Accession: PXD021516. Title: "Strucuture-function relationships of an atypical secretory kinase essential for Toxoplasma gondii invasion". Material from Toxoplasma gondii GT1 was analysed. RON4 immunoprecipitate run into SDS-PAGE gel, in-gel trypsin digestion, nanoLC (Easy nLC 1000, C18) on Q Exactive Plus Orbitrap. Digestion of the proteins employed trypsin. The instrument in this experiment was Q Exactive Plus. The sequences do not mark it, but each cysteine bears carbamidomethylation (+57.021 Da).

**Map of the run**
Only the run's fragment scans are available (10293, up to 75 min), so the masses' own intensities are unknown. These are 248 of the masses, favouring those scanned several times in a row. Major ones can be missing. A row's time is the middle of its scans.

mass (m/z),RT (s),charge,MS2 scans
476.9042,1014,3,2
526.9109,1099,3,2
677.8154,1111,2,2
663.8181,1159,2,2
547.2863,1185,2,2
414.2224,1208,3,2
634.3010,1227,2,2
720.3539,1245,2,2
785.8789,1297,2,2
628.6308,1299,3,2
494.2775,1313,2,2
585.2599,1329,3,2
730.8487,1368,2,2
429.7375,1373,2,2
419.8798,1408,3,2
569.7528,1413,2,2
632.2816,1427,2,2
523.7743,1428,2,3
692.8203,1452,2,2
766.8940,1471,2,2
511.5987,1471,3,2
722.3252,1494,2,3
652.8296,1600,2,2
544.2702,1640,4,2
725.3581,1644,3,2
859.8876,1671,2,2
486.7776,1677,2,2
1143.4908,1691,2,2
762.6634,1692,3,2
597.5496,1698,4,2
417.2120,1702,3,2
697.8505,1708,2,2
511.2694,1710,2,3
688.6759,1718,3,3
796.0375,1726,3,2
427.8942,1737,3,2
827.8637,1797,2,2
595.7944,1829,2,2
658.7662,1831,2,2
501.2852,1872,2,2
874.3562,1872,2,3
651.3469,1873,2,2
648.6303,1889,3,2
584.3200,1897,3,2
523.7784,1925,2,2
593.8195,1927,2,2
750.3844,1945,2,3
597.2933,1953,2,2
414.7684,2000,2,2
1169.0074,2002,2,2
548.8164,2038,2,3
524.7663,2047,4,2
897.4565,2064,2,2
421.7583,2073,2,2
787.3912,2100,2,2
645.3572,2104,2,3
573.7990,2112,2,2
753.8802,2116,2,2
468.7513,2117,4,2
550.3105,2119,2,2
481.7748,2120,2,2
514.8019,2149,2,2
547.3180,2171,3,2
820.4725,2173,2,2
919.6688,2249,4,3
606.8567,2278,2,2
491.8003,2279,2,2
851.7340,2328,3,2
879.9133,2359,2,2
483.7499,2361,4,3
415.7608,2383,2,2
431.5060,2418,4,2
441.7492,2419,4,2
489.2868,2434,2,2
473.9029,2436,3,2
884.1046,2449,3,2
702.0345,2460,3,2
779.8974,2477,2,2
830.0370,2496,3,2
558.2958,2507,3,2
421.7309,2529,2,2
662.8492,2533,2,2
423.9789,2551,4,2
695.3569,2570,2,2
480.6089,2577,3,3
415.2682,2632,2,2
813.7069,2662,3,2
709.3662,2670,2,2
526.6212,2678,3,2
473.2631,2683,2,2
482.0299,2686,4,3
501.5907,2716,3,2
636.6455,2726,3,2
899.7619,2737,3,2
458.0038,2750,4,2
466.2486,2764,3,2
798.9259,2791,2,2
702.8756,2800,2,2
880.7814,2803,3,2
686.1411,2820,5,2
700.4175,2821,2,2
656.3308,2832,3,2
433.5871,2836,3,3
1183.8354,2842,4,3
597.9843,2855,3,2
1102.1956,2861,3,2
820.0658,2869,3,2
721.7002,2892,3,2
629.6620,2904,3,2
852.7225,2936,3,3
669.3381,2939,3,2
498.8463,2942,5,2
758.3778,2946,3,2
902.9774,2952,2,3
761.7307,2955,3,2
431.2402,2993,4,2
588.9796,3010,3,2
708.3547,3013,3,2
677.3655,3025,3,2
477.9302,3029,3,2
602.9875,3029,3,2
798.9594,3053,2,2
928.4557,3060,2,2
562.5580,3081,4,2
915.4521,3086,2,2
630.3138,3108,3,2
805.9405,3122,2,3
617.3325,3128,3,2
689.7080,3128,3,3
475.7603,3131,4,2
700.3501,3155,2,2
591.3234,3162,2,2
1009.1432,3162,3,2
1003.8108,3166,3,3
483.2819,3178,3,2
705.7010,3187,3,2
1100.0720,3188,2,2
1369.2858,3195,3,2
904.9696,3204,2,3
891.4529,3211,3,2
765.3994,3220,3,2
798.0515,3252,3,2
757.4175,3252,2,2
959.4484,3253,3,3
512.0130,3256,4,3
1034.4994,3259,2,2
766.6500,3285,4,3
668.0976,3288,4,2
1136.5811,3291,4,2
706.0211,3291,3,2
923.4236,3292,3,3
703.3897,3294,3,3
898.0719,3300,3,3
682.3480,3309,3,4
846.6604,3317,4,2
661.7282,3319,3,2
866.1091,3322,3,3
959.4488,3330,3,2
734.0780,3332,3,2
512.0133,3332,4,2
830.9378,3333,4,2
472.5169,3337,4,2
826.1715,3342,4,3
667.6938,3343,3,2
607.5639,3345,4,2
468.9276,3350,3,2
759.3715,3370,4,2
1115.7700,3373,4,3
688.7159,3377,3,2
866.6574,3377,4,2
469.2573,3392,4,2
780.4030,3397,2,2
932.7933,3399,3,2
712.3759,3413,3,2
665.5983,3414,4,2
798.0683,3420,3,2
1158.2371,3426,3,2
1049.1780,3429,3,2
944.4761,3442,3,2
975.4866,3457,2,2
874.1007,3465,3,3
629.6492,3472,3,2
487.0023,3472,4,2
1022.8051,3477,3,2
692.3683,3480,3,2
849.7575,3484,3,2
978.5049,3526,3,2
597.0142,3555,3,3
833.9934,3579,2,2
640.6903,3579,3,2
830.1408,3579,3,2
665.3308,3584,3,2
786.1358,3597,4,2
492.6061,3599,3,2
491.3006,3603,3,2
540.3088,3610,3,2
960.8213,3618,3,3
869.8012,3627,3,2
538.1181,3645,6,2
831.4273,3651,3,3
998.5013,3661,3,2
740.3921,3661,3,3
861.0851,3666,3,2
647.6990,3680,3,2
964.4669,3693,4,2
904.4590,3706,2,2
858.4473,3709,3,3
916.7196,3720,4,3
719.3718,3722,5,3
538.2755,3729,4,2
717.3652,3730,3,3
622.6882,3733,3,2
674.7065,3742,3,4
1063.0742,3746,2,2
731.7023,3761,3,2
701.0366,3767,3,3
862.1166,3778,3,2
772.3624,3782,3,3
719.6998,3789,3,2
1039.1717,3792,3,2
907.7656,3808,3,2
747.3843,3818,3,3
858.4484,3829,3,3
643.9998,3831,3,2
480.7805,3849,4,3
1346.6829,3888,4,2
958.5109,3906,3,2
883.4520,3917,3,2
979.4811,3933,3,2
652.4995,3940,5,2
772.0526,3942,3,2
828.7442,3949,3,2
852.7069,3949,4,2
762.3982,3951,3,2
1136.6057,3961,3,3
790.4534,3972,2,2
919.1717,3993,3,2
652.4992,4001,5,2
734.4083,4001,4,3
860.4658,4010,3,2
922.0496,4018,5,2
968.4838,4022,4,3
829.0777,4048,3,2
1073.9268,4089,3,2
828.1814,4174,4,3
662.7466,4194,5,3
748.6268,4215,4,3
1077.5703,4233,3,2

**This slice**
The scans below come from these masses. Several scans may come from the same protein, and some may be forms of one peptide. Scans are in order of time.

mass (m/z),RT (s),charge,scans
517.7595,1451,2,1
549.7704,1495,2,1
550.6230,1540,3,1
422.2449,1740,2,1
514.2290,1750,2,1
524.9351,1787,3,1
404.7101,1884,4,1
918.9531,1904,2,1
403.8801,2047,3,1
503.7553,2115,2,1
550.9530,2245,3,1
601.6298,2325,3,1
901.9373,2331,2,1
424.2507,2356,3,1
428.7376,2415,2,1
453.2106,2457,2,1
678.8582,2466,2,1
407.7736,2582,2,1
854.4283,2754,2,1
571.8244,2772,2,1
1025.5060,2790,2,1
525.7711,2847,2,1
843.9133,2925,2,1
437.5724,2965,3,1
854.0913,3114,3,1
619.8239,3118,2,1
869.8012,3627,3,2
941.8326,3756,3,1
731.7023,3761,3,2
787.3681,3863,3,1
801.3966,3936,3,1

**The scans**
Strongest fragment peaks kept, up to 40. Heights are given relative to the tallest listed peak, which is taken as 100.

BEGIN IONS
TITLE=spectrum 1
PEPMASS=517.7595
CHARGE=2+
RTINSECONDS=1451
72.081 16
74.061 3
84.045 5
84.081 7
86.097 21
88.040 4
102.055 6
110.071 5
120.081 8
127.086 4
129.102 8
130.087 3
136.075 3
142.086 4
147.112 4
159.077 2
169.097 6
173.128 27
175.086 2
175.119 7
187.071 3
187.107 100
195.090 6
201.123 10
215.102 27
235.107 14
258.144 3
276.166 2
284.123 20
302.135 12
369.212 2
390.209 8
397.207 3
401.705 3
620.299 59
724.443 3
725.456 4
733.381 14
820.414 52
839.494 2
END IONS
Possible sequences: {"DVSITENTR": "very high"}
Fragment matches: 175.12 = y1 +R; 276.17 = y2 +T; 390.21 = y3 +N; 620.30 = y5 +TE; 733.38 = y6 +I; 820.41 = y7 +S; 215.10 = b2 +DV; 302.14 = b3 +S; 401.71 = y7-H2O 2+; 284.12 = b3-H2O; 397.21 = b4-H2O; 88.04 = a1; 187.11 = a2; 173.13 = SI-CO internal; 201.12 = SI internal; 72.08 = immonium V; 74.06 = immonium T; 84.05 = immonium E-H2O; 86.10 = immonium L/I; 102.06 = immonium E

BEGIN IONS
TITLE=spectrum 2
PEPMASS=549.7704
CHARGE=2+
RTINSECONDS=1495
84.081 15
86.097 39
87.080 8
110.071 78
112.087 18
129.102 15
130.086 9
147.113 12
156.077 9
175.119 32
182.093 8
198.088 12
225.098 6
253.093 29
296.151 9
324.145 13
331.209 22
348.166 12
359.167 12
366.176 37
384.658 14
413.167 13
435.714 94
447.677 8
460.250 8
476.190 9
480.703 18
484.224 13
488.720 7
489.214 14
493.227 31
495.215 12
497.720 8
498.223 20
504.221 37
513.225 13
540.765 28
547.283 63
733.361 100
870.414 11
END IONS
Possible sequences: {"IDHWSEGVR": "very high"}
Fragment matches: 175.12 = y1 +R; 331.21 = y3 +GV; 460.25 = y4 +E; 547.28 = y5 +S; 733.36 = y6 +W; 870.41 = y7 +H; 435.71 = y7 2+; 493.23 = y8 2+ +D; 366.18 = b3 +IDH; 484.22 = y8-H2O 2+; 348.17 = b3-H2O; 540.77 = precursor-H2O 2+; 225.10 = DH-CO internal; 253.09 = DH internal; 296.15 = HW-CO internal; 324.15 = HW internal; 86.10 = immonium L/I; 110.07 = immonium H; 112.09 = immonium R-NH3

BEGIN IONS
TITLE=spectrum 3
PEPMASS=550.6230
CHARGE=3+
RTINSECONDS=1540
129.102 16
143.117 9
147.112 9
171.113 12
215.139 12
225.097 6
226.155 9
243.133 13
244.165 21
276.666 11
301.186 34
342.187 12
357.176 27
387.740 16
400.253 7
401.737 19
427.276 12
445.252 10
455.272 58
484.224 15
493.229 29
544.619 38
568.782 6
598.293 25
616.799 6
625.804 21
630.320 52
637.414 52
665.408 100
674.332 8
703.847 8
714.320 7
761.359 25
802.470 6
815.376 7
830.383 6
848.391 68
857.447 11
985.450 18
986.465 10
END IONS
Possible sequences: {"RGQLPLHSSCNVGPK": "very high"}
Fragment matches: 147.11 = y1 +K; 244.17 = y2 +P; 301.19 = y3 +G; 400.25 = y4 +V; 674.33 = y6 +CN; 761.36 = y7 +S; 848.39 = y8 +S; 985.45 = y9 +H; 493.23 = y9 2+; 598.29 = y11 2+ +PL; 342.19 = b3 +RGQ; 455.27 = b4 +L; 276.67 = b5 2+ +P; 665.41 = b6 +L; 802.47 = b7 +H; 401.74 = b7 2+; 445.25 = b8 2+ +S; 568.78 = b10 2+ +SC; 625.80 = b11 2+ +N; 703.85 = b13 2+ +VG; 129.10 = y1-H2O; 226.16 = y2-H2O; 830.38 = y8-H2O; 484.22 = y9-H2O 2+; 616.80 = b11-H2O 2+; 427.28 = a4; 637.41 = a6; 544.62 = precursor-H2O 3+; 225.10 = HS internal

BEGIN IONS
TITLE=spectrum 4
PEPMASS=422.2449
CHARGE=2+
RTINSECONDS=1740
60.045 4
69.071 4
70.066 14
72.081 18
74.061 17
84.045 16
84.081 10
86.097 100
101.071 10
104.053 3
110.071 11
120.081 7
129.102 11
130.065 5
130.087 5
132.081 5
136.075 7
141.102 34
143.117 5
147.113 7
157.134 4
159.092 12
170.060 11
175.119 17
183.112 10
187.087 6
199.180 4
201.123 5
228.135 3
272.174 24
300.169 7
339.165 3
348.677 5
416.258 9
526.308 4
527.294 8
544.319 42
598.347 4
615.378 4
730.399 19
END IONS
Possible sequences: {"LWQAIGR": "high"}
Fragment matches: 175.12 = y1 +R; 416.26 = y4 +AIG; 544.32 = y5 +Q; 730.40 = y6 +W; 300.17 = b2 +LW; 527.29 = y5-NH3; 272.17 = a2; 84.05 = immonium Q-NH3; 86.10 = immonium L/I; 101.07 = immonium Q; 159.09 = immonium W

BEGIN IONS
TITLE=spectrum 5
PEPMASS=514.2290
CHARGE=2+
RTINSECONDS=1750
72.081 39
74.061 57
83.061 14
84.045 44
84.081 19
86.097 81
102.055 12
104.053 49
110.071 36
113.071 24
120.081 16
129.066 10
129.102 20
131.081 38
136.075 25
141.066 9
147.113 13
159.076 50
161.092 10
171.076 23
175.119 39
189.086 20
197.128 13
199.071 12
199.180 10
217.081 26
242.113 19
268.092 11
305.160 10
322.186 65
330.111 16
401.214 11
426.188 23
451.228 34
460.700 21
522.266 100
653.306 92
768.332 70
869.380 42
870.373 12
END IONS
Possible sequences: {"ASTDMAEFR": "very high"}
Fragment matches: 175.12 = y1 +R; 322.19 = y2 +F; 451.23 = y3 +E; 522.27 = y4 +A; 653.31 = y5 +M; 768.33 = y6 +D; 869.38 = y7 +T; 159.08 = b2 +AS; 305.16 = y2-NH3; 426.19 = y7-H2O 2+; 141.07 = b2-H2O; 242.11 = b3-H2O; 131.08 = a2; 161.09 = ST-CO internal; 171.08 = ST-H2O internal; 189.09 = ST internal; 199.07 = TD-H2O internal; 217.08 = TD internal; 74.06 = immonium T; 84.05 = immonium E-H2O; 102.06 = immonium E; 104.05 = immonium M; 120.08 = immonium F

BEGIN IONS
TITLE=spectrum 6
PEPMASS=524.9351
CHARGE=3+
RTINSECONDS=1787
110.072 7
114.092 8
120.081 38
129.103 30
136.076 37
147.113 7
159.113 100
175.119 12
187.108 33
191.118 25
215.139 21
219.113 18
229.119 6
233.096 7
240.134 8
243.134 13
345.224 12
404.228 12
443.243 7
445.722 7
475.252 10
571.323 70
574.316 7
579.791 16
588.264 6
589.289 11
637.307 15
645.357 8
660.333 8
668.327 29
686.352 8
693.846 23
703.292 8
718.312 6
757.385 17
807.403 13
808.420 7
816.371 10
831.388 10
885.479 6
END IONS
Possible sequences: {"SVLDGSEKADPEIGR": "very high"}
Fragment matches: 175.12 = y1 +R; 345.22 = y3 +IG; 571.32 = y5 +PE; 686.35 = y6 +D; 757.39 = y7 +A; 885.48 = y8 +K; 443.24 = y8 2+; 579.79 = y11 2+ +GSE; 637.31 = y12 2+ +D; 693.85 = y13 2+ +L; 187.11 = b2 +SV; 159.11 = a2; 215.14 = EI-CO internal; 229.12 = LD internal; 243.13 = EI internal

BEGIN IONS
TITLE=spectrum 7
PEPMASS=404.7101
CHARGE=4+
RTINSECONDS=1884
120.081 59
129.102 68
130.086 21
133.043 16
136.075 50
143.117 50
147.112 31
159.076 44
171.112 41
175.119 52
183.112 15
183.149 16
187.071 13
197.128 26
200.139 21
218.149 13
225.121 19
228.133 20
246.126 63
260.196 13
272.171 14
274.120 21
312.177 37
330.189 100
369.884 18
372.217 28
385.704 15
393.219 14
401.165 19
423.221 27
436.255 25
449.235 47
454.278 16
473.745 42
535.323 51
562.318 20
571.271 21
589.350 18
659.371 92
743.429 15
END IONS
Possible sequences: {"VAGLDDVTGEPLHHR": "very high"}
Fragment matches: 175.12 = y1 +R; 312.18 = y2 +H; 449.24 = y3 +H; 225.12 = y3 2+; 562.32 = y4 +L; 659.37 = y5 +P; 330.19 = y5 2+; 423.22 = y7 2+ +GE; 473.75 = y8 2+ +T; 171.11 = b2 +VA; 228.13 = b3 +G; 571.27 = b6 +LDD; 385.70 = y6-H2O 2+; 143.12 = a2; 200.14 = a3; 159.08 = TG internal; 187.07 = GE internal; 401.17 = GLDD internal

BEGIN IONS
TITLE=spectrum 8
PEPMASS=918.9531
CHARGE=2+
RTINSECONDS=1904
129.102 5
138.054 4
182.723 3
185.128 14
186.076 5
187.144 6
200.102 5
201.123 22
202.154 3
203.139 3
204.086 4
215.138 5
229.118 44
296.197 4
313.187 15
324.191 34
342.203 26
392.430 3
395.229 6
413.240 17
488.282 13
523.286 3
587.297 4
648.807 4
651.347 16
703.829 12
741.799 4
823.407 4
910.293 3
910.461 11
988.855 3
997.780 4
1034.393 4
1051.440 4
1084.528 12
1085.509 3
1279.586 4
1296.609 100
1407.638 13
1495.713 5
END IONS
Possible sequences: {"EVLAQPDSSSTAYGNAVK": "high"}
Fragment matches: 488.28 = y5; 651.35 = y6 +Y; 910.46 = y9 +STA; 1084.53 = y11 +SS; 1296.61 = y13 +PD; 648.81 = y13 2+; 1495.71 = y15 +AQ; 229.12 = b2 +EV; 342.20 = b3 +L; 413.24 = b4 +A; 129.10 = y1-H2O; 1279.59 = y13-NH3; 1407.64 = y14-NH3; 703.83 = y14-H2O 2+; 324.19 = b3-H2O; 395.23 = b4-H2O; 523.29 = b5-H2O; 201.12 = a2; 185.13 = LA internal; 200.10 = AQ internal; 313.19 = LAQ internal

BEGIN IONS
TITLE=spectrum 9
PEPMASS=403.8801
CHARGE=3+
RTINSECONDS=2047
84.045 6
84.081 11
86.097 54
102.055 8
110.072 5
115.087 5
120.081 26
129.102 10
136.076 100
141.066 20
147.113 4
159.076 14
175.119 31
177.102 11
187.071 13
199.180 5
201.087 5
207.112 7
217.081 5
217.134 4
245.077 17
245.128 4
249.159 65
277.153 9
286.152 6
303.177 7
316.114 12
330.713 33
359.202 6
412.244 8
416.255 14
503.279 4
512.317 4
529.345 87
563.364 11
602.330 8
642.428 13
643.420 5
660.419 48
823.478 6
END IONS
Possible sequences: {"ADEAYPFLKR": "very high"}
Fragment matches: 175.12 = y1 +R; 563.36 = y4 +FLK; 660.42 = y5 +P; 330.71 = y5 2+; 823.48 = y6 +Y; 412.24 = y6 2+; 187.07 = b2 +AD; 316.11 = b3 +E; 503.28 = y8-H2O 2+; 159.08 = a2; 201.09 = EA internal; 217.08 = DE-CO internal; 217.13 = PF-CO internal; 245.08 = DE internal; 245.13 = PF internal; 84.05 = immonium E-H2O; 84.08 = immonium K-NH3; 86.10 = immonium L/I; 102.06 = immonium E; 120.08 = immonium F; 136.08 = immonium Y

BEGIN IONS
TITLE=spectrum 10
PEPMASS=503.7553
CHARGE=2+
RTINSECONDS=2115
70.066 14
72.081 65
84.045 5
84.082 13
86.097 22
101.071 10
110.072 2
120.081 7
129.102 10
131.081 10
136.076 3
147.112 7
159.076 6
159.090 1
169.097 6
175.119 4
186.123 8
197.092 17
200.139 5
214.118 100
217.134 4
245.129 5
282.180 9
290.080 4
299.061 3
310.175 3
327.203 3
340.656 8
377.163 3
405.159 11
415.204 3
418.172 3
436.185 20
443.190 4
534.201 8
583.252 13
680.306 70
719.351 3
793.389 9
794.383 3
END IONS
Possible sequences: {"VNIPFCEK": "very high"}
Fragment matches: 147.11 = y1 +K; 436.19 = y3 +CE; 583.25 = y4 +F; 680.31 = y5 +P; 340.66 = y5 2+; 793.39 = y6 +I; 214.12 = b2 +VN; 327.20 = b3 +I; 129.10 = y1-H2O; 418.17 = y3-H2O; 197.09 = b2-NH3; 310.18 = b3-NH3; 186.12 = a2; 217.13 = PF-CO internal; 245.13 = PF internal; 290.08 = CE internal; 405.16 = PFC internal; 534.20 = PFCE internal; 70.07 = immonium P; 72.08 = immonium V; 84.05 = immonium E-H2O; 84.08 = immonium K-NH3; 86.10 = immonium L/I; 120.08 = immonium F

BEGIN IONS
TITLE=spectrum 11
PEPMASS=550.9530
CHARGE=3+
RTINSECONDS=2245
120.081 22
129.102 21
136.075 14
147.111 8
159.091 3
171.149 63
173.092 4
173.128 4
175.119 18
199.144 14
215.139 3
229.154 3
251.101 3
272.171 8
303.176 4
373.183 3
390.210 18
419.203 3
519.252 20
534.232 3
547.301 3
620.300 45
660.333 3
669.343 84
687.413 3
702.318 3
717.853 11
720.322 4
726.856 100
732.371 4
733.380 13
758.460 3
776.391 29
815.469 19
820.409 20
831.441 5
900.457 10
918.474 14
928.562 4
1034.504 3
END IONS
Against scan 1, this peptide measures about 616.33 Da heavier. The peaks in common include that scan's y1, y3, y5, y6 and y7. Moved by the same mass: scan 1's b2 to 831.44 (b7 here), b3 to 918.47 (b8 here).
Possible sequences: {"VVDFRDVSITENTR": "very high"}
Fragment matches: 175.12 = y1 +R; 390.21 = y3 +NT; 519.25 = y4 +E; 620.30 = y5 +T; 733.38 = y6 +I; 820.41 = y7 +S; 1034.50 = y9 +DV; 669.34 = y11 2+ +FR; 726.86 = y12 2+ +D; 776.39 = y13 2+ +V; 199.14 = b2 +VV; 732.37 = b6; 831.44 = b7 +V; 918.47 = b8 +S; 373.18 = y3-NH3; 660.33 = y11-H2O 2+; 717.85 = y12-H2O 2+; 900.46 = b8-H2O; 171.15 = a2; 215.14 = IT internal; 419.20 = DFR internal; 534.23 = DFRD internal; 120.08 = immonium F

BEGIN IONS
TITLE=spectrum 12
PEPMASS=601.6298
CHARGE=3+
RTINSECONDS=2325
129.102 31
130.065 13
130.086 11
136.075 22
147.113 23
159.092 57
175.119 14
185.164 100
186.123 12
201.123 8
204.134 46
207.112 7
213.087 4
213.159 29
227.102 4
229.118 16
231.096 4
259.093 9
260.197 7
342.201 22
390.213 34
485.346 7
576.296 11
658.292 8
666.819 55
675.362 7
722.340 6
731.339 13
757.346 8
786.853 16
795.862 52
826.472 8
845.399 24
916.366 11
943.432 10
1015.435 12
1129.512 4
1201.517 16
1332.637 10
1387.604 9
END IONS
Possible sequences: {"IVEEPSSRDDVWWGK": "very high"}
Fragment matches: 147.11 = y1 +K; 204.13 = y2 +G; 390.21 = y3 +W; 576.30 = y4 +W; 675.36 = y5 +V; 1332.64 = y11; 666.82 = y11 2+; 731.34 = y12 2+ +E; 795.86 = y13 2+ +E; 845.40 = y14 2+ +V; 213.16 = b2 +IV; 342.20 = b3 +E; 129.10 = y1-H2O; 130.09 = y1-NH3; 186.12 = y2-H2O; 722.34 = y12-H2O 2+; 786.85 = y13-H2O 2+; 185.16 = a2; 201.12 = VE-CO internal; 227.10 = EP internal; 229.12 = VE internal; 231.10 = EE-CO internal; 259.09 = EE internal; 159.09 = immonium W

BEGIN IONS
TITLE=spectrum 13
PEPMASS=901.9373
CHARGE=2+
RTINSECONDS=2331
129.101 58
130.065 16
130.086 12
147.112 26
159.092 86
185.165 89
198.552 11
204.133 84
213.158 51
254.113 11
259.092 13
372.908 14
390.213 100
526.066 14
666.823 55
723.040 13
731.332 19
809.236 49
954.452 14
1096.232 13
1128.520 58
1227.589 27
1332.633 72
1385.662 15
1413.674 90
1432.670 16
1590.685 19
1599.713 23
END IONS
The same neutral mass as scan 12, at another charge and at about the same time. The peaks in common include scan 12's b2, y1, y2, y3, y11, y11 2+ and y12 2+.
Possible sequences: {"IVEEPSSRDDVWWGK": "very high"}
Fragment matches: 147.11 = y1 +K; 204.13 = y2 +G; 390.21 = y3 +W; 1332.63 = y11; 666.82 = y11 2+; 731.33 = y12 2+ +E; 213.16 = b2 +IV; 1128.52 = b10; 1227.59 = b11 +V; 1413.67 = b12 +W; 1599.71 = b13 +W; 129.10 = y1-H2O; 130.09 = y1-NH3; 185.17 = a2; 1385.66 = a12; 259.09 = EE internal; 159.09 = immonium W

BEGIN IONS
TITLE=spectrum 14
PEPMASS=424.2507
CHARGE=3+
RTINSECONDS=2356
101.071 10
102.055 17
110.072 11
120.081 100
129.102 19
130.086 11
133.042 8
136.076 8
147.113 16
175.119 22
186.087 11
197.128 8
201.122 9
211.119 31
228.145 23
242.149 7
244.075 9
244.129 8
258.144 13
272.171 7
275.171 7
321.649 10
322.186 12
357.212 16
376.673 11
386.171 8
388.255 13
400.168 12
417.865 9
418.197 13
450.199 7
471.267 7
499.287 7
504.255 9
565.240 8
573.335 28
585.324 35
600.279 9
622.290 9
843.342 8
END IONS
Possible sequences: {"KDILDLGQLQK": "very high"}
Fragment matches: 147.11 = y1 +K; 275.17 = y2 +Q; 388.26 = y3 +L; 573.34 = y5 +GQ; 244.13 = b2 +KD; 357.21 = b3 +I; 585.32 = b5 +LD; 129.10 = y1-H2O; 130.09 = y1-NH3; 258.14 = y2-NH3; 499.29 = y4-NH3; 101.07 = immonium Q

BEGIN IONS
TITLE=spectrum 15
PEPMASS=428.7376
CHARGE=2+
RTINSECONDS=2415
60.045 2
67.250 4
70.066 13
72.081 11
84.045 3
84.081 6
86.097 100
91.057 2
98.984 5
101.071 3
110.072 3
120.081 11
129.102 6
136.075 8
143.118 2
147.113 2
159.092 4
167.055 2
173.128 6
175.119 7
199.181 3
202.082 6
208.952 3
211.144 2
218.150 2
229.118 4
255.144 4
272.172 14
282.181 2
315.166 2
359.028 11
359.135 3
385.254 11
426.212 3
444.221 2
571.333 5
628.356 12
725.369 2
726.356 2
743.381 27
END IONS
Possible sequences: {"IDREAPR": "low"}
Fragment matches: 175.12 = y1 +R; 272.17 = y2 +P; 628.36 = y5 +REA; 743.38 = y6 +D; 229.12 = b2 +ID; 255.14 = y2-NH3; 725.37 = y6-H2O; 726.36 = y6-NH3; 70.07 = immonium P; 84.05 = immonium E-H2O; 86.10 = immonium L/I

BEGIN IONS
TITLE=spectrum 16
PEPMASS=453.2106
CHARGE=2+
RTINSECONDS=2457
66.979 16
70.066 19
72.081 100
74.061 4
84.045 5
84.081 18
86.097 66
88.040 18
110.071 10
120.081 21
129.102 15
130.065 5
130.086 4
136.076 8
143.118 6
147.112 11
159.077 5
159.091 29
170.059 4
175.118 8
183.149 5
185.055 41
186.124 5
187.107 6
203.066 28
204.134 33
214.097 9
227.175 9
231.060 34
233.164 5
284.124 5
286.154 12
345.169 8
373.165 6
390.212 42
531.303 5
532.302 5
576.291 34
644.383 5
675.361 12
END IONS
Relative to scan 13, this peptide measures about 897.45 Da lighter. Shared peaks include scan 13's y1, y2 and y3. Moved by the same mass: that scan's b10 to 231.06 (b2 here).
Possible sequences: {"DDVWWGK": "very high"}
Fragment matches: 147.11 = y1 +K; 204.13 = y2 +G; 390.21 = y3 +W; 576.29 = y4 +W; 675.36 = y5 +V; 231.06 = b2 +DD; 129.10 = y1-H2O; 130.09 = y1-NH3; 186.12 = y2-H2O; 187.11 = y2-NH3; 88.04 = a1; 203.07 = a2; 286.15 = VW internal; 345.17 = WW-CO internal; 373.17 = WW internal; 72.08 = immonium V; 84.08 = immonium K-NH3; 159.09 = immonium W

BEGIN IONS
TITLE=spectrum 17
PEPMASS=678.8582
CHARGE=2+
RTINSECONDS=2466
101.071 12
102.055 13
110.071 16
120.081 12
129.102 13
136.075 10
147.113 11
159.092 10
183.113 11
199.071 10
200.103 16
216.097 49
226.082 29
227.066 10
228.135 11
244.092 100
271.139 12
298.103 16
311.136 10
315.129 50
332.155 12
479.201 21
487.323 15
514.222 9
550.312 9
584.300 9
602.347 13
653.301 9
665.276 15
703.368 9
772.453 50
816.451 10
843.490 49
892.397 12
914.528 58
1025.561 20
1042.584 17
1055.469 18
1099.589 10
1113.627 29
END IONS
Possible sequences: {"NEAQAAGLDNLLK": "very high"}
Fragment matches: 147.11 = y1 +K; 487.32 = y4 +NLL; 602.35 = y5 +D; 772.45 = y7 +GL; 843.49 = y8 +A; 914.53 = y9 +A; 1042.58 = y10 +Q; 1113.63 = y11 +A; 244.09 = b2 +NE; 315.13 = b3 +A; 514.22 = b5 +QA; 129.10 = y1-H2O; 1025.56 = y10-NH3; 226.08 = b2-H2O; 227.07 = b2-NH3; 298.10 = b3-NH3; 216.10 = a2; 200.10 = AQ internal; 228.14 = NL internal; 271.14 = AQA internal; 101.07 = immonium Q; 102.06 = immonium E

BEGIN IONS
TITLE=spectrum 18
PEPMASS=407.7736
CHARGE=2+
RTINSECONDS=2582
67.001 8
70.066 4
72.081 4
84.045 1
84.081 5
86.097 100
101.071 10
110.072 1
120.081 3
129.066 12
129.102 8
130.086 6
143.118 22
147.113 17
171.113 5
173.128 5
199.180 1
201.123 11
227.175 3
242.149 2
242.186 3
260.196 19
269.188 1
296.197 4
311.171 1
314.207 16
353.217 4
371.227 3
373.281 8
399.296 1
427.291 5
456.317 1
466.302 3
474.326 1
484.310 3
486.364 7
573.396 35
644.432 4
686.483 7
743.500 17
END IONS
Possible sequences: {"AGLSLLLK": "very high"}
Fragment matches: 147.11 = y1 +K; 260.20 = y2 +L; 373.28 = y3 +L; 486.36 = y4 +L; 573.40 = y5 +S; 686.48 = y6 +L; 743.50 = y7 +G; 129.07 = b2 +AG; 242.15 = b3 +L; 129.10 = y1-H2O; 130.09 = y1-NH3; 242.19 = y2-H2O; 311.17 = b4-H2O; 101.07 = a2; 143.12 = GL-CO internal; 171.11 = GL internal; 173.13 = LS-CO internal; 199.18 = LL-CO internal; 201.12 = LS internal; 227.18 = LL internal; 296.20 = LSL-H2O internal; 314.21 = LSL internal; 371.23 = GLSL internal; 427.29 = LSLL internal; 84.08 = immonium K-NH3; 86.10 = immonium L/I

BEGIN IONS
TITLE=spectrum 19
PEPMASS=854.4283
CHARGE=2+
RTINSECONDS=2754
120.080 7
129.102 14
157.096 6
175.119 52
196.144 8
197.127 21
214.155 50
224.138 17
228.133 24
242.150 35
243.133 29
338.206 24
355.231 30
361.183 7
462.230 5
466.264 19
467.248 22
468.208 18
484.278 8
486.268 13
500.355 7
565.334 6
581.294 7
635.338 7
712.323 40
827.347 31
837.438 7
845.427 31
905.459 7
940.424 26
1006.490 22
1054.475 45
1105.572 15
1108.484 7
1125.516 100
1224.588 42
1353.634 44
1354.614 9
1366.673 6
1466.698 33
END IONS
Possible sequences: {"QLLEVANLDSYTADR": "very high"}
Fragment matches: 175.12 = y1 +R; 361.18 = y3 +AD; 462.23 = y4 +T; 712.32 = y6 +SY; 827.35 = y7 +D; 940.42 = y8 +L; 1054.48 = y9 +N; 1125.52 = y10 +A; 1224.59 = y11 +V; 1353.63 = y12 +E; 1466.70 = y13 +L; 242.15 = b2 +QL; 355.23 = b3 +L; 484.28 = b4 +E; 1108.48 = y10-NH3; 224.14 = b2-H2O; 338.21 = b3-NH3; 466.26 = b4-H2O; 467.25 = b4-NH3; 565.33 = b5-H2O; 214.16 = a2; 845.43 = precursor-H2O 2+; 228.13 = NL internal; 243.13 = LE internal

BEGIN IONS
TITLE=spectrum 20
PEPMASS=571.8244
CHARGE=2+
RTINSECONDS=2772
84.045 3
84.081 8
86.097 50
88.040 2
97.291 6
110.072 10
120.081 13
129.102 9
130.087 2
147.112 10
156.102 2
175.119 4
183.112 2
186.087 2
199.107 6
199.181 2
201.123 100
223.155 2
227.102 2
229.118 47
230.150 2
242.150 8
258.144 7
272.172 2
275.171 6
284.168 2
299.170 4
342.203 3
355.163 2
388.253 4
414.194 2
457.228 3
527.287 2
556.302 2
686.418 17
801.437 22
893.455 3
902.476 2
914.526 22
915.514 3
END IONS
Against scan 14, this peptide measures about 128.10 Da lighter. The peaks in common include that scan's y1, y2 and y3. Shifted by that mass: that scan's b3 to 229.12 (b2 here), b5 to 457.23 (b4 here).
Possible sequences: {"DILDLGQLQK": "very high"}
Fragment matches: 147.11 = y1 +K; 275.17 = y2 +Q; 388.25 = y3 +L; 686.42 = y6 +LGQ; 801.44 = y7 +D; 914.53 = y8 +L; 229.12 = b2 +DI; 342.20 = b3 +L; 457.23 = b4 +D; 129.10 = y1-H2O; 130.09 = y1-NH3; 258.14 = y2-NH3; 556.30 = y5-NH3; 88.04 = a1; 201.12 = a2; 186.09 = GQ internal; 242.15 = QL internal; 299.17 = LGQ internal; 414.19 = DLGQ internal; 84.05 = immonium Q-NH3; 84.08 = immonium K-NH3; 86.10 = immonium L/I

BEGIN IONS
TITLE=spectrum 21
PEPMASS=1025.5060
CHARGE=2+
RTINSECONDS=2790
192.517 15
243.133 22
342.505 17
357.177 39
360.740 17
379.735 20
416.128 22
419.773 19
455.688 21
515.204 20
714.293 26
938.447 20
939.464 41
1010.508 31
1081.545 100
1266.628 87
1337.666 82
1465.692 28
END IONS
Possible sequences: {"IENVEQAGQAAGTLCSVFR": "high"}
Fragment matches: 939.46 = y8; 1010.51 = y9 +A; 1081.55 = y10 +A; 1266.63 = y12 +GQ; 1337.67 = y13 +A; 243.13 = b2 +IE; 357.18 = b3 +N

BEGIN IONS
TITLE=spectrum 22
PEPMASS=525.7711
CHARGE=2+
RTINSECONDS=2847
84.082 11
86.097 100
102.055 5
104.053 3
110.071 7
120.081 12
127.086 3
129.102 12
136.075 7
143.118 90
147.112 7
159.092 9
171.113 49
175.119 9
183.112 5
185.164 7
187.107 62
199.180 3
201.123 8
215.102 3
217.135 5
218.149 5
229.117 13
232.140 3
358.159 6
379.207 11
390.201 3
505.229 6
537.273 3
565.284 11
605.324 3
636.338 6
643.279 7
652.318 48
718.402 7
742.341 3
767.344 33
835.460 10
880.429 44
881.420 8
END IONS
Possible sequences: {"AVLDSWFGR": "very high"}
Fragment matches: 175.12 = y1 +R; 232.14 = y2 +G; 379.21 = y3 +F; 565.28 = y4 +W; 652.32 = y5 +S; 767.34 = y6 +D; 880.43 = y7 +L; 171.11 = b2 +AV; 143.12 = a2; 201.12 = LD-CO internal; 229.12 = LD internal; 86.10 = immonium L/I; 120.08 = immonium F; 159.09 = immonium W

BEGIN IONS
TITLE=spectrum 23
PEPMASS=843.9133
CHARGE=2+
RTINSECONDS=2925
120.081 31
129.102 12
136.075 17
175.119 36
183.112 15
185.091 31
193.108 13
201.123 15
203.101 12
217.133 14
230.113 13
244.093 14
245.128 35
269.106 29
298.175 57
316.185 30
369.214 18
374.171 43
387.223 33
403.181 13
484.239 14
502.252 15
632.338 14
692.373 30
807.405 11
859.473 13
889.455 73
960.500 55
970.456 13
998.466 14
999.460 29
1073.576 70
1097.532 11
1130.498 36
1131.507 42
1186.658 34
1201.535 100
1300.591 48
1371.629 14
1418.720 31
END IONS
Possible sequences: {"TTLAVACYDLGEFAR": "very high"}
Fragment matches: 175.12 = y1 +R; 692.37 = y6; 807.41 = y7 +D; 970.46 = y8 +Y; 1130.50 = y9 +C; 1201.54 = y10 +A; 1300.59 = y11 +V; 1371.63 = y12 +A; 203.10 = b2 +TT; 316.19 = b3 +L; 387.22 = b4 +A; 185.09 = b2-H2O; 298.18 = b3-H2O; 369.21 = b4-H2O; 120.08 = immonium F; 136.08 = immonium Y; 1131.51 = y9 M+1

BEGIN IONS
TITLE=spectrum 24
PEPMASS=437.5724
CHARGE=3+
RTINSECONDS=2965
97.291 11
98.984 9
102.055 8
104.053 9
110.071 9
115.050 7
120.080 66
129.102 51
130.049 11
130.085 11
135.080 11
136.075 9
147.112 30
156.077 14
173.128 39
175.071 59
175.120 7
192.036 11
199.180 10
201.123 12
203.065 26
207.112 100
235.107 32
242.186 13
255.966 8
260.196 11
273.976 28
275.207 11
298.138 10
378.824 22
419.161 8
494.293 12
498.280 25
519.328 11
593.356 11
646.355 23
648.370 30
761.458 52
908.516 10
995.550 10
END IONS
Possible sequences: {"DSISFLEMLKK": "very high"}
Fragment matches: 147.11 = y1 +K; 275.21 = y2 +K; 519.33 = y4 +ML; 648.37 = y5 +E; 761.46 = y6 +L; 908.52 = y7 +F; 995.55 = y8 +S; 498.28 = y8 2+; 203.07 = b2 +DS; 129.10 = y1-H2O; 130.09 = y1-NH3; 298.14 = b3-H2O; 175.07 = a2; 173.13 = SI-CO internal; 201.12 = SI internal; 207.11 = SF-CO internal; 235.11 = SF internal; 242.19 = LK internal; 102.06 = immonium E; 104.05 = immonium M; 120.08 = immonium F

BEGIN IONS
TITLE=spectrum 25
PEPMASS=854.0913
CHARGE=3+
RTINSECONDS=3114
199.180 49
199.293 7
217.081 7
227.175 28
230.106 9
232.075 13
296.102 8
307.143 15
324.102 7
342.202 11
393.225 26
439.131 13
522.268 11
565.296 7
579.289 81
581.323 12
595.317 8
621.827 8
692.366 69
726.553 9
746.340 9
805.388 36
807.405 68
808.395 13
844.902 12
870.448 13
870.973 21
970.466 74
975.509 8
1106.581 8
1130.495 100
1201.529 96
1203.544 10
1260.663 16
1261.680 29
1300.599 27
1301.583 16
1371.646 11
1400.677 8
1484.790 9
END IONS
Compared with scan 23, this peptide measures about 873.44 Da heavier. Shared peaks include that scan's y6, y7, y8, y9, y10, y11 and y12. Shifted by that mass: that scan's b4 to 1260.66 (b12 here).
Possible sequences: {"LLDTSTDKTTLAVACYDLGEFAR": "very high"}
Fragment matches: 393.23 = y3 +FAR; 522.27 = y4 +E; 579.29 = y5 +G; 692.37 = y6 +L; 807.41 = y7 +D; 970.47 = y8 +Y; 1130.50 = y9 +C; 1201.53 = y10 +A; 1300.60 = y11 +V; 1371.65 = y12 +A; 227.18 = b2 +LL; 342.20 = b3 +D; 975.51 = b9; 595.32 = b11 2+ +TL; 1260.66 = b12 +A; 621.83 = b12-H2O 2+; 199.18 = a2; 217.08 = DT internal; 232.08 = AC internal; 324.10 = CY internal; 439.13 = CYD internal

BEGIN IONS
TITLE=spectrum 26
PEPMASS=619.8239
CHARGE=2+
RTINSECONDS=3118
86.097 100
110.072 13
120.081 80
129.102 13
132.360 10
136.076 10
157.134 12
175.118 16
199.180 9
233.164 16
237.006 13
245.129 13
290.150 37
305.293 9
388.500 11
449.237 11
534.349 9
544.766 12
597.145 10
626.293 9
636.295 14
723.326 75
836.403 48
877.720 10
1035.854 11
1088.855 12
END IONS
Possible sequences: {"AAFLLSGLMCR": "very high"}
Fragment matches: 175.12 = y1 +R; 636.30 = y5; 723.33 = y6 +S; 836.40 = y7 +L; 290.15 = b3 +AAF; 86.10 = immonium L/I; 120.08 = immonium F

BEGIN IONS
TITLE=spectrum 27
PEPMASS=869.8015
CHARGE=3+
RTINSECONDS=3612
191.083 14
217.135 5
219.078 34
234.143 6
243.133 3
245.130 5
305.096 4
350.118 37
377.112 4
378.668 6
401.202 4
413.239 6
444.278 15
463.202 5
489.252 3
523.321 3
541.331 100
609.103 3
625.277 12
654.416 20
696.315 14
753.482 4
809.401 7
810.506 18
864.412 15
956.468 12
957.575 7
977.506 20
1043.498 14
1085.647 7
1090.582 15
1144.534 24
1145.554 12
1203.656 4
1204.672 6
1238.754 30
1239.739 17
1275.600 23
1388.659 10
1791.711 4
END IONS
Possible sequences: {"VDTHPSNIILLTCDAFGVLPPLSK": "high"}
Fragment matches: 234.14 = y2 +SK; 444.28 = y4 +PL; 541.33 = y5 +P; 654.42 = y6 +L; 753.48 = y7 +V; 810.51 = y8 +G; 957.58 = y9 +F; 864.41 = b8; 977.51 = b9 +I; 489.25 = b9 2+; 1090.58 = b10 +L; 1203.66 = b11 +L; 523.32 = y5-H2O; 377.11 = TCD internal
Looks chimeric with: SMMIMTSFIADTFDK (2+, m/z 869.40): 219.08 = b2; 350.12 = b3; 463.20 = b4; 625.28 = y5; 696.32 = y6; 809.40 = y7; 956.47 = y8; 1043.50 = y9; 1388.66 = y12

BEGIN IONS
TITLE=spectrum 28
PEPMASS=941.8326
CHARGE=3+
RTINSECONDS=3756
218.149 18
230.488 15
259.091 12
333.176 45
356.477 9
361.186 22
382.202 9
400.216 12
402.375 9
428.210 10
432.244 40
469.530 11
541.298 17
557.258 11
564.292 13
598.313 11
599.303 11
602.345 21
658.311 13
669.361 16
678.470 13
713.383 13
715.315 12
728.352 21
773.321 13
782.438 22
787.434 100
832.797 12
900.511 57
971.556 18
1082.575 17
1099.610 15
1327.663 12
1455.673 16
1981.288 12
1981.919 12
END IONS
Possible sequences: {"AIGDALQLSEAGAEEVAVQAIGQGIVDAK": "high"}
Fragment matches: 218.15 = y2 +AK; 333.18 = y3 +D; 432.24 = y4 +V; 602.35 = y6 +GI; 787.43 = y8 +GQ; 900.51 = y9 +I; 971.56 = y10 +A; 1099.61 = y11 +Q; 428.21 = b5; 541.30 = b6 +L; 669.36 = b7 +Q; 782.44 = b8 +L; 1455.67 = b15; 713.38 = y7-NH3; 1082.58 = y11-NH3; 400.22 = a5; 259.09 = EE internal

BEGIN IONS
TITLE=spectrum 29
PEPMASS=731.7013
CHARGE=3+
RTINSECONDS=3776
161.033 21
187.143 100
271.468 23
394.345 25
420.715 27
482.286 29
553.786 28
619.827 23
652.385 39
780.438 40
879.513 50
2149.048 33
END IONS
Possible sequences: {"SGTFSDSQVEYLVQGLLHGR": "low"}
Fragment matches: 482.29 = y4; 652.39 = y6 +GL; 780.44 = y7 +Q; 879.51 = y8 +V

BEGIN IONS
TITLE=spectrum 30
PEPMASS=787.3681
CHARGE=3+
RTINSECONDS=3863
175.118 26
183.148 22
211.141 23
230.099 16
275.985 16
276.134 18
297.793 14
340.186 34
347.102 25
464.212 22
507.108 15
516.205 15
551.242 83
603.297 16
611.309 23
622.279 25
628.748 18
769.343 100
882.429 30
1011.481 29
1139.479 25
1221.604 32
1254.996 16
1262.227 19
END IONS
Possible sequences: {"DACFQFQELPLELFASSSDR": "high"}
Fragment matches: 175.12 = y1 +R; 464.21 = y4 +SSD; 551.24 = y5 +S; 622.28 = y6 +A; 769.34 = y7 +F; 882.43 = y8 +L; 1011.48 = y9 +E; 1221.60 = y11 +PL; 611.31 = y11 2+; 347.10 = b3 +DAC; 1139.48 = b9; 276.13 = FQ internal; 340.19 = ELP internal

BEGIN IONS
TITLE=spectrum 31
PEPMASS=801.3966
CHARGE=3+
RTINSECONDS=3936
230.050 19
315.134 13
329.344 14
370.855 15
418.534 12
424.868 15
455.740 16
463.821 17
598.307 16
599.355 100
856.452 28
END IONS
Possible sequences: {"INPLCLDEFAEMLAADPDLVR": "low"}
Fragment matches: 599.36 = y5; 856.45 = y8 +AAD; 598.31 = b5

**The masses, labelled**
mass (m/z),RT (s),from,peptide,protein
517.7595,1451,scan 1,DVSITENTR,phosphoenolpyruvate carboxykinase (ATP) (A0A125YIU7)
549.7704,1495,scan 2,IDHWSEGVR,Eukaryotic translation initiation factor 3 subunit M (A0A125YQU9)
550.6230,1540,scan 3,RGQLPLHSSCNVGPK,phosphoenolpyruvate carboxykinase (ATP) (A0A125YIU7)
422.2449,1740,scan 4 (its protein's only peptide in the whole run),LWQAIGR,Uncharacterized protein (A0A125YFI1) (rests on one peptide)
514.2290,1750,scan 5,ASTDMAEFR,Eukaryotic translation initiation factor 3 subunit M (A0A125YQU9)
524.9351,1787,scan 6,SVLDGSEKADPEIGR,"Putative eukaryotic initiation factor-3, subunit 5 (A0A125YGD9)"
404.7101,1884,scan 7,VAGLDDVTGEPLHHR,Putative adenylate kinase (A0A125YJX8)
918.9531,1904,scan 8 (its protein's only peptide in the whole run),EVLAQPDSSSTAYGNAVK,Exportin-1/Importin-beta-like domain-containing protein (S7UVN1) (rests on one peptide)
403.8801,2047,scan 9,ADEAYPFLKR,Eukaryotic translation initiation factor 3 subunit M (A0A125YQU9)
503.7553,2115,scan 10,VNIPFCEK,phosphoenolpyruvate carboxykinase (ATP) (A0A125YIU7)
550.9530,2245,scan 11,VVDFRDVSITENTR,phosphoenolpyruvate carboxykinase (ATP) (A0A125YIU7)
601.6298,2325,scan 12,IVEEPSSRDDVWWGK,phosphoenolpyruvate carboxykinase (ATP) (A0A125YIU7)
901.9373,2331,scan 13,IVEEPSSRDDVWWGK,phosphoenolpyruvate carboxykinase (ATP) (A0A125YIU7)
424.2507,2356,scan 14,KDILDLGQLQK,phosphoenolpyruvate carboxykinase (ATP) (A0A125YIU7)
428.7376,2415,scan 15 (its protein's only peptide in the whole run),IDREAPR (only a guess),"Protein phosphatase (S7UJN4), if the peptide is right (rests on one peptide)"
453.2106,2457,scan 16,DDVWWGK,phosphoenolpyruvate carboxykinase (ATP) (A0A125YIU7)
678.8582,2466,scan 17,NEAQAAGLDNLLK,Putative adenylate kinase (A0A125YJX8)
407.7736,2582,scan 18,AGLSLLLK,"Putative eukaryotic initiation factor-3, subunit 5 (A0A125YGD9)"
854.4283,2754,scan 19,QLLEVANLDSYTADR,V-type proton ATPase subunit H (S7UIP4)
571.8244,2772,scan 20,DILDLGQLQK,phosphoenolpyruvate carboxykinase (ATP) (A0A125YIU7)
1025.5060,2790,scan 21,IENVEQAGQAAGTLCSVFR,Eukaryotic translation initiation factor 3 subunit M (A0A125YQU9)
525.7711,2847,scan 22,AVLDSWFGR,Putative eukaryotic translation initiation factor (S7W7S7)
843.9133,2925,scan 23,TTLAVACYDLGEFAR,V-type proton ATPase subunit H (S7UIP4)
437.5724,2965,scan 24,DSISFLEMLKK,phosphoenolpyruvate carboxykinase (ATP) (A0A125YIU7)
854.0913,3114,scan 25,LLDTSTDKTTLAVACYDLGEFAR,V-type proton ATPase subunit H (S7UIP4)
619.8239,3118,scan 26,AAFLLSGLMCR,V-type proton ATPase subunit H (S7UIP4)
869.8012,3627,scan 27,VDTHPSNIILLTCDAFGVLPPLSK,phosphoenolpyruvate carboxykinase (ATP) (A0A125YIU7)
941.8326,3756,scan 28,AIGDALQLSEAGAEEVAVQAIGQGIVDAK,Eukaryotic translation initiation factor 3 subunit M (A0A125YQU9)
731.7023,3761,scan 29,SGTFSDSQVEYLVQGLLHGR (uncertain),"V-type proton ATPase subunit H (S7UIP4), if the peptide is right"
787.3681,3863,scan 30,DACFQFQELPLELFASSSDR,"Putative eukaryotic initiation factor-3, subunit 5 (A0A125YGD9)"
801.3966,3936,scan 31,INPLCLDEFAEMLAADPDLVR (uncertain),"V-type proton ATPase subunit H (S7UIP4), if the peptide is right"

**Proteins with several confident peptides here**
- Scans 1, 3, 10, 11, 12, 13, 14, 16, 20, 24 and 27: 10 peptides of phosphoenolpyruvate carboxykinase (ATP) (TGGT1_289650, A0A125YIU7). These scans cover residues 107-117, 136-146, 209-231, 357-371, 452-465 and 482-505 of its 677 residues.
- Scans 2, 5, 9, 21 and 28: 5 peptides of Eukaryotic translation initiation factor 3 subunit M (TGGT1_217820, A0A125YQU9). These scans cover residues 122-149, 225-234, 352-380 and 410-418 of its 463 residues.
- Scans 6, 18 and 30: 3 peptides of Putative eukaryotic initiation factor-3, subunit 5 (TGGT1_228190, A0A125YGD9). These scans cover residues 182-209 and 279-293 of its 346 residues.
- Scans 7 and 17: 2 peptides of Putative adenylate kinase (TGGT1_224900, A0A125YJX8). These scans cover residues 125-137 and 182-196 of its 257 residues.
- Scans 19, 23, 25 and 26: 4 peptides of V-type proton ATPase subunit H (TGGT1_208590, S7UIP4). These scans cover residues 152-177 and 400-422 of its 475 residues. Scans 29 and 31 may belong here too.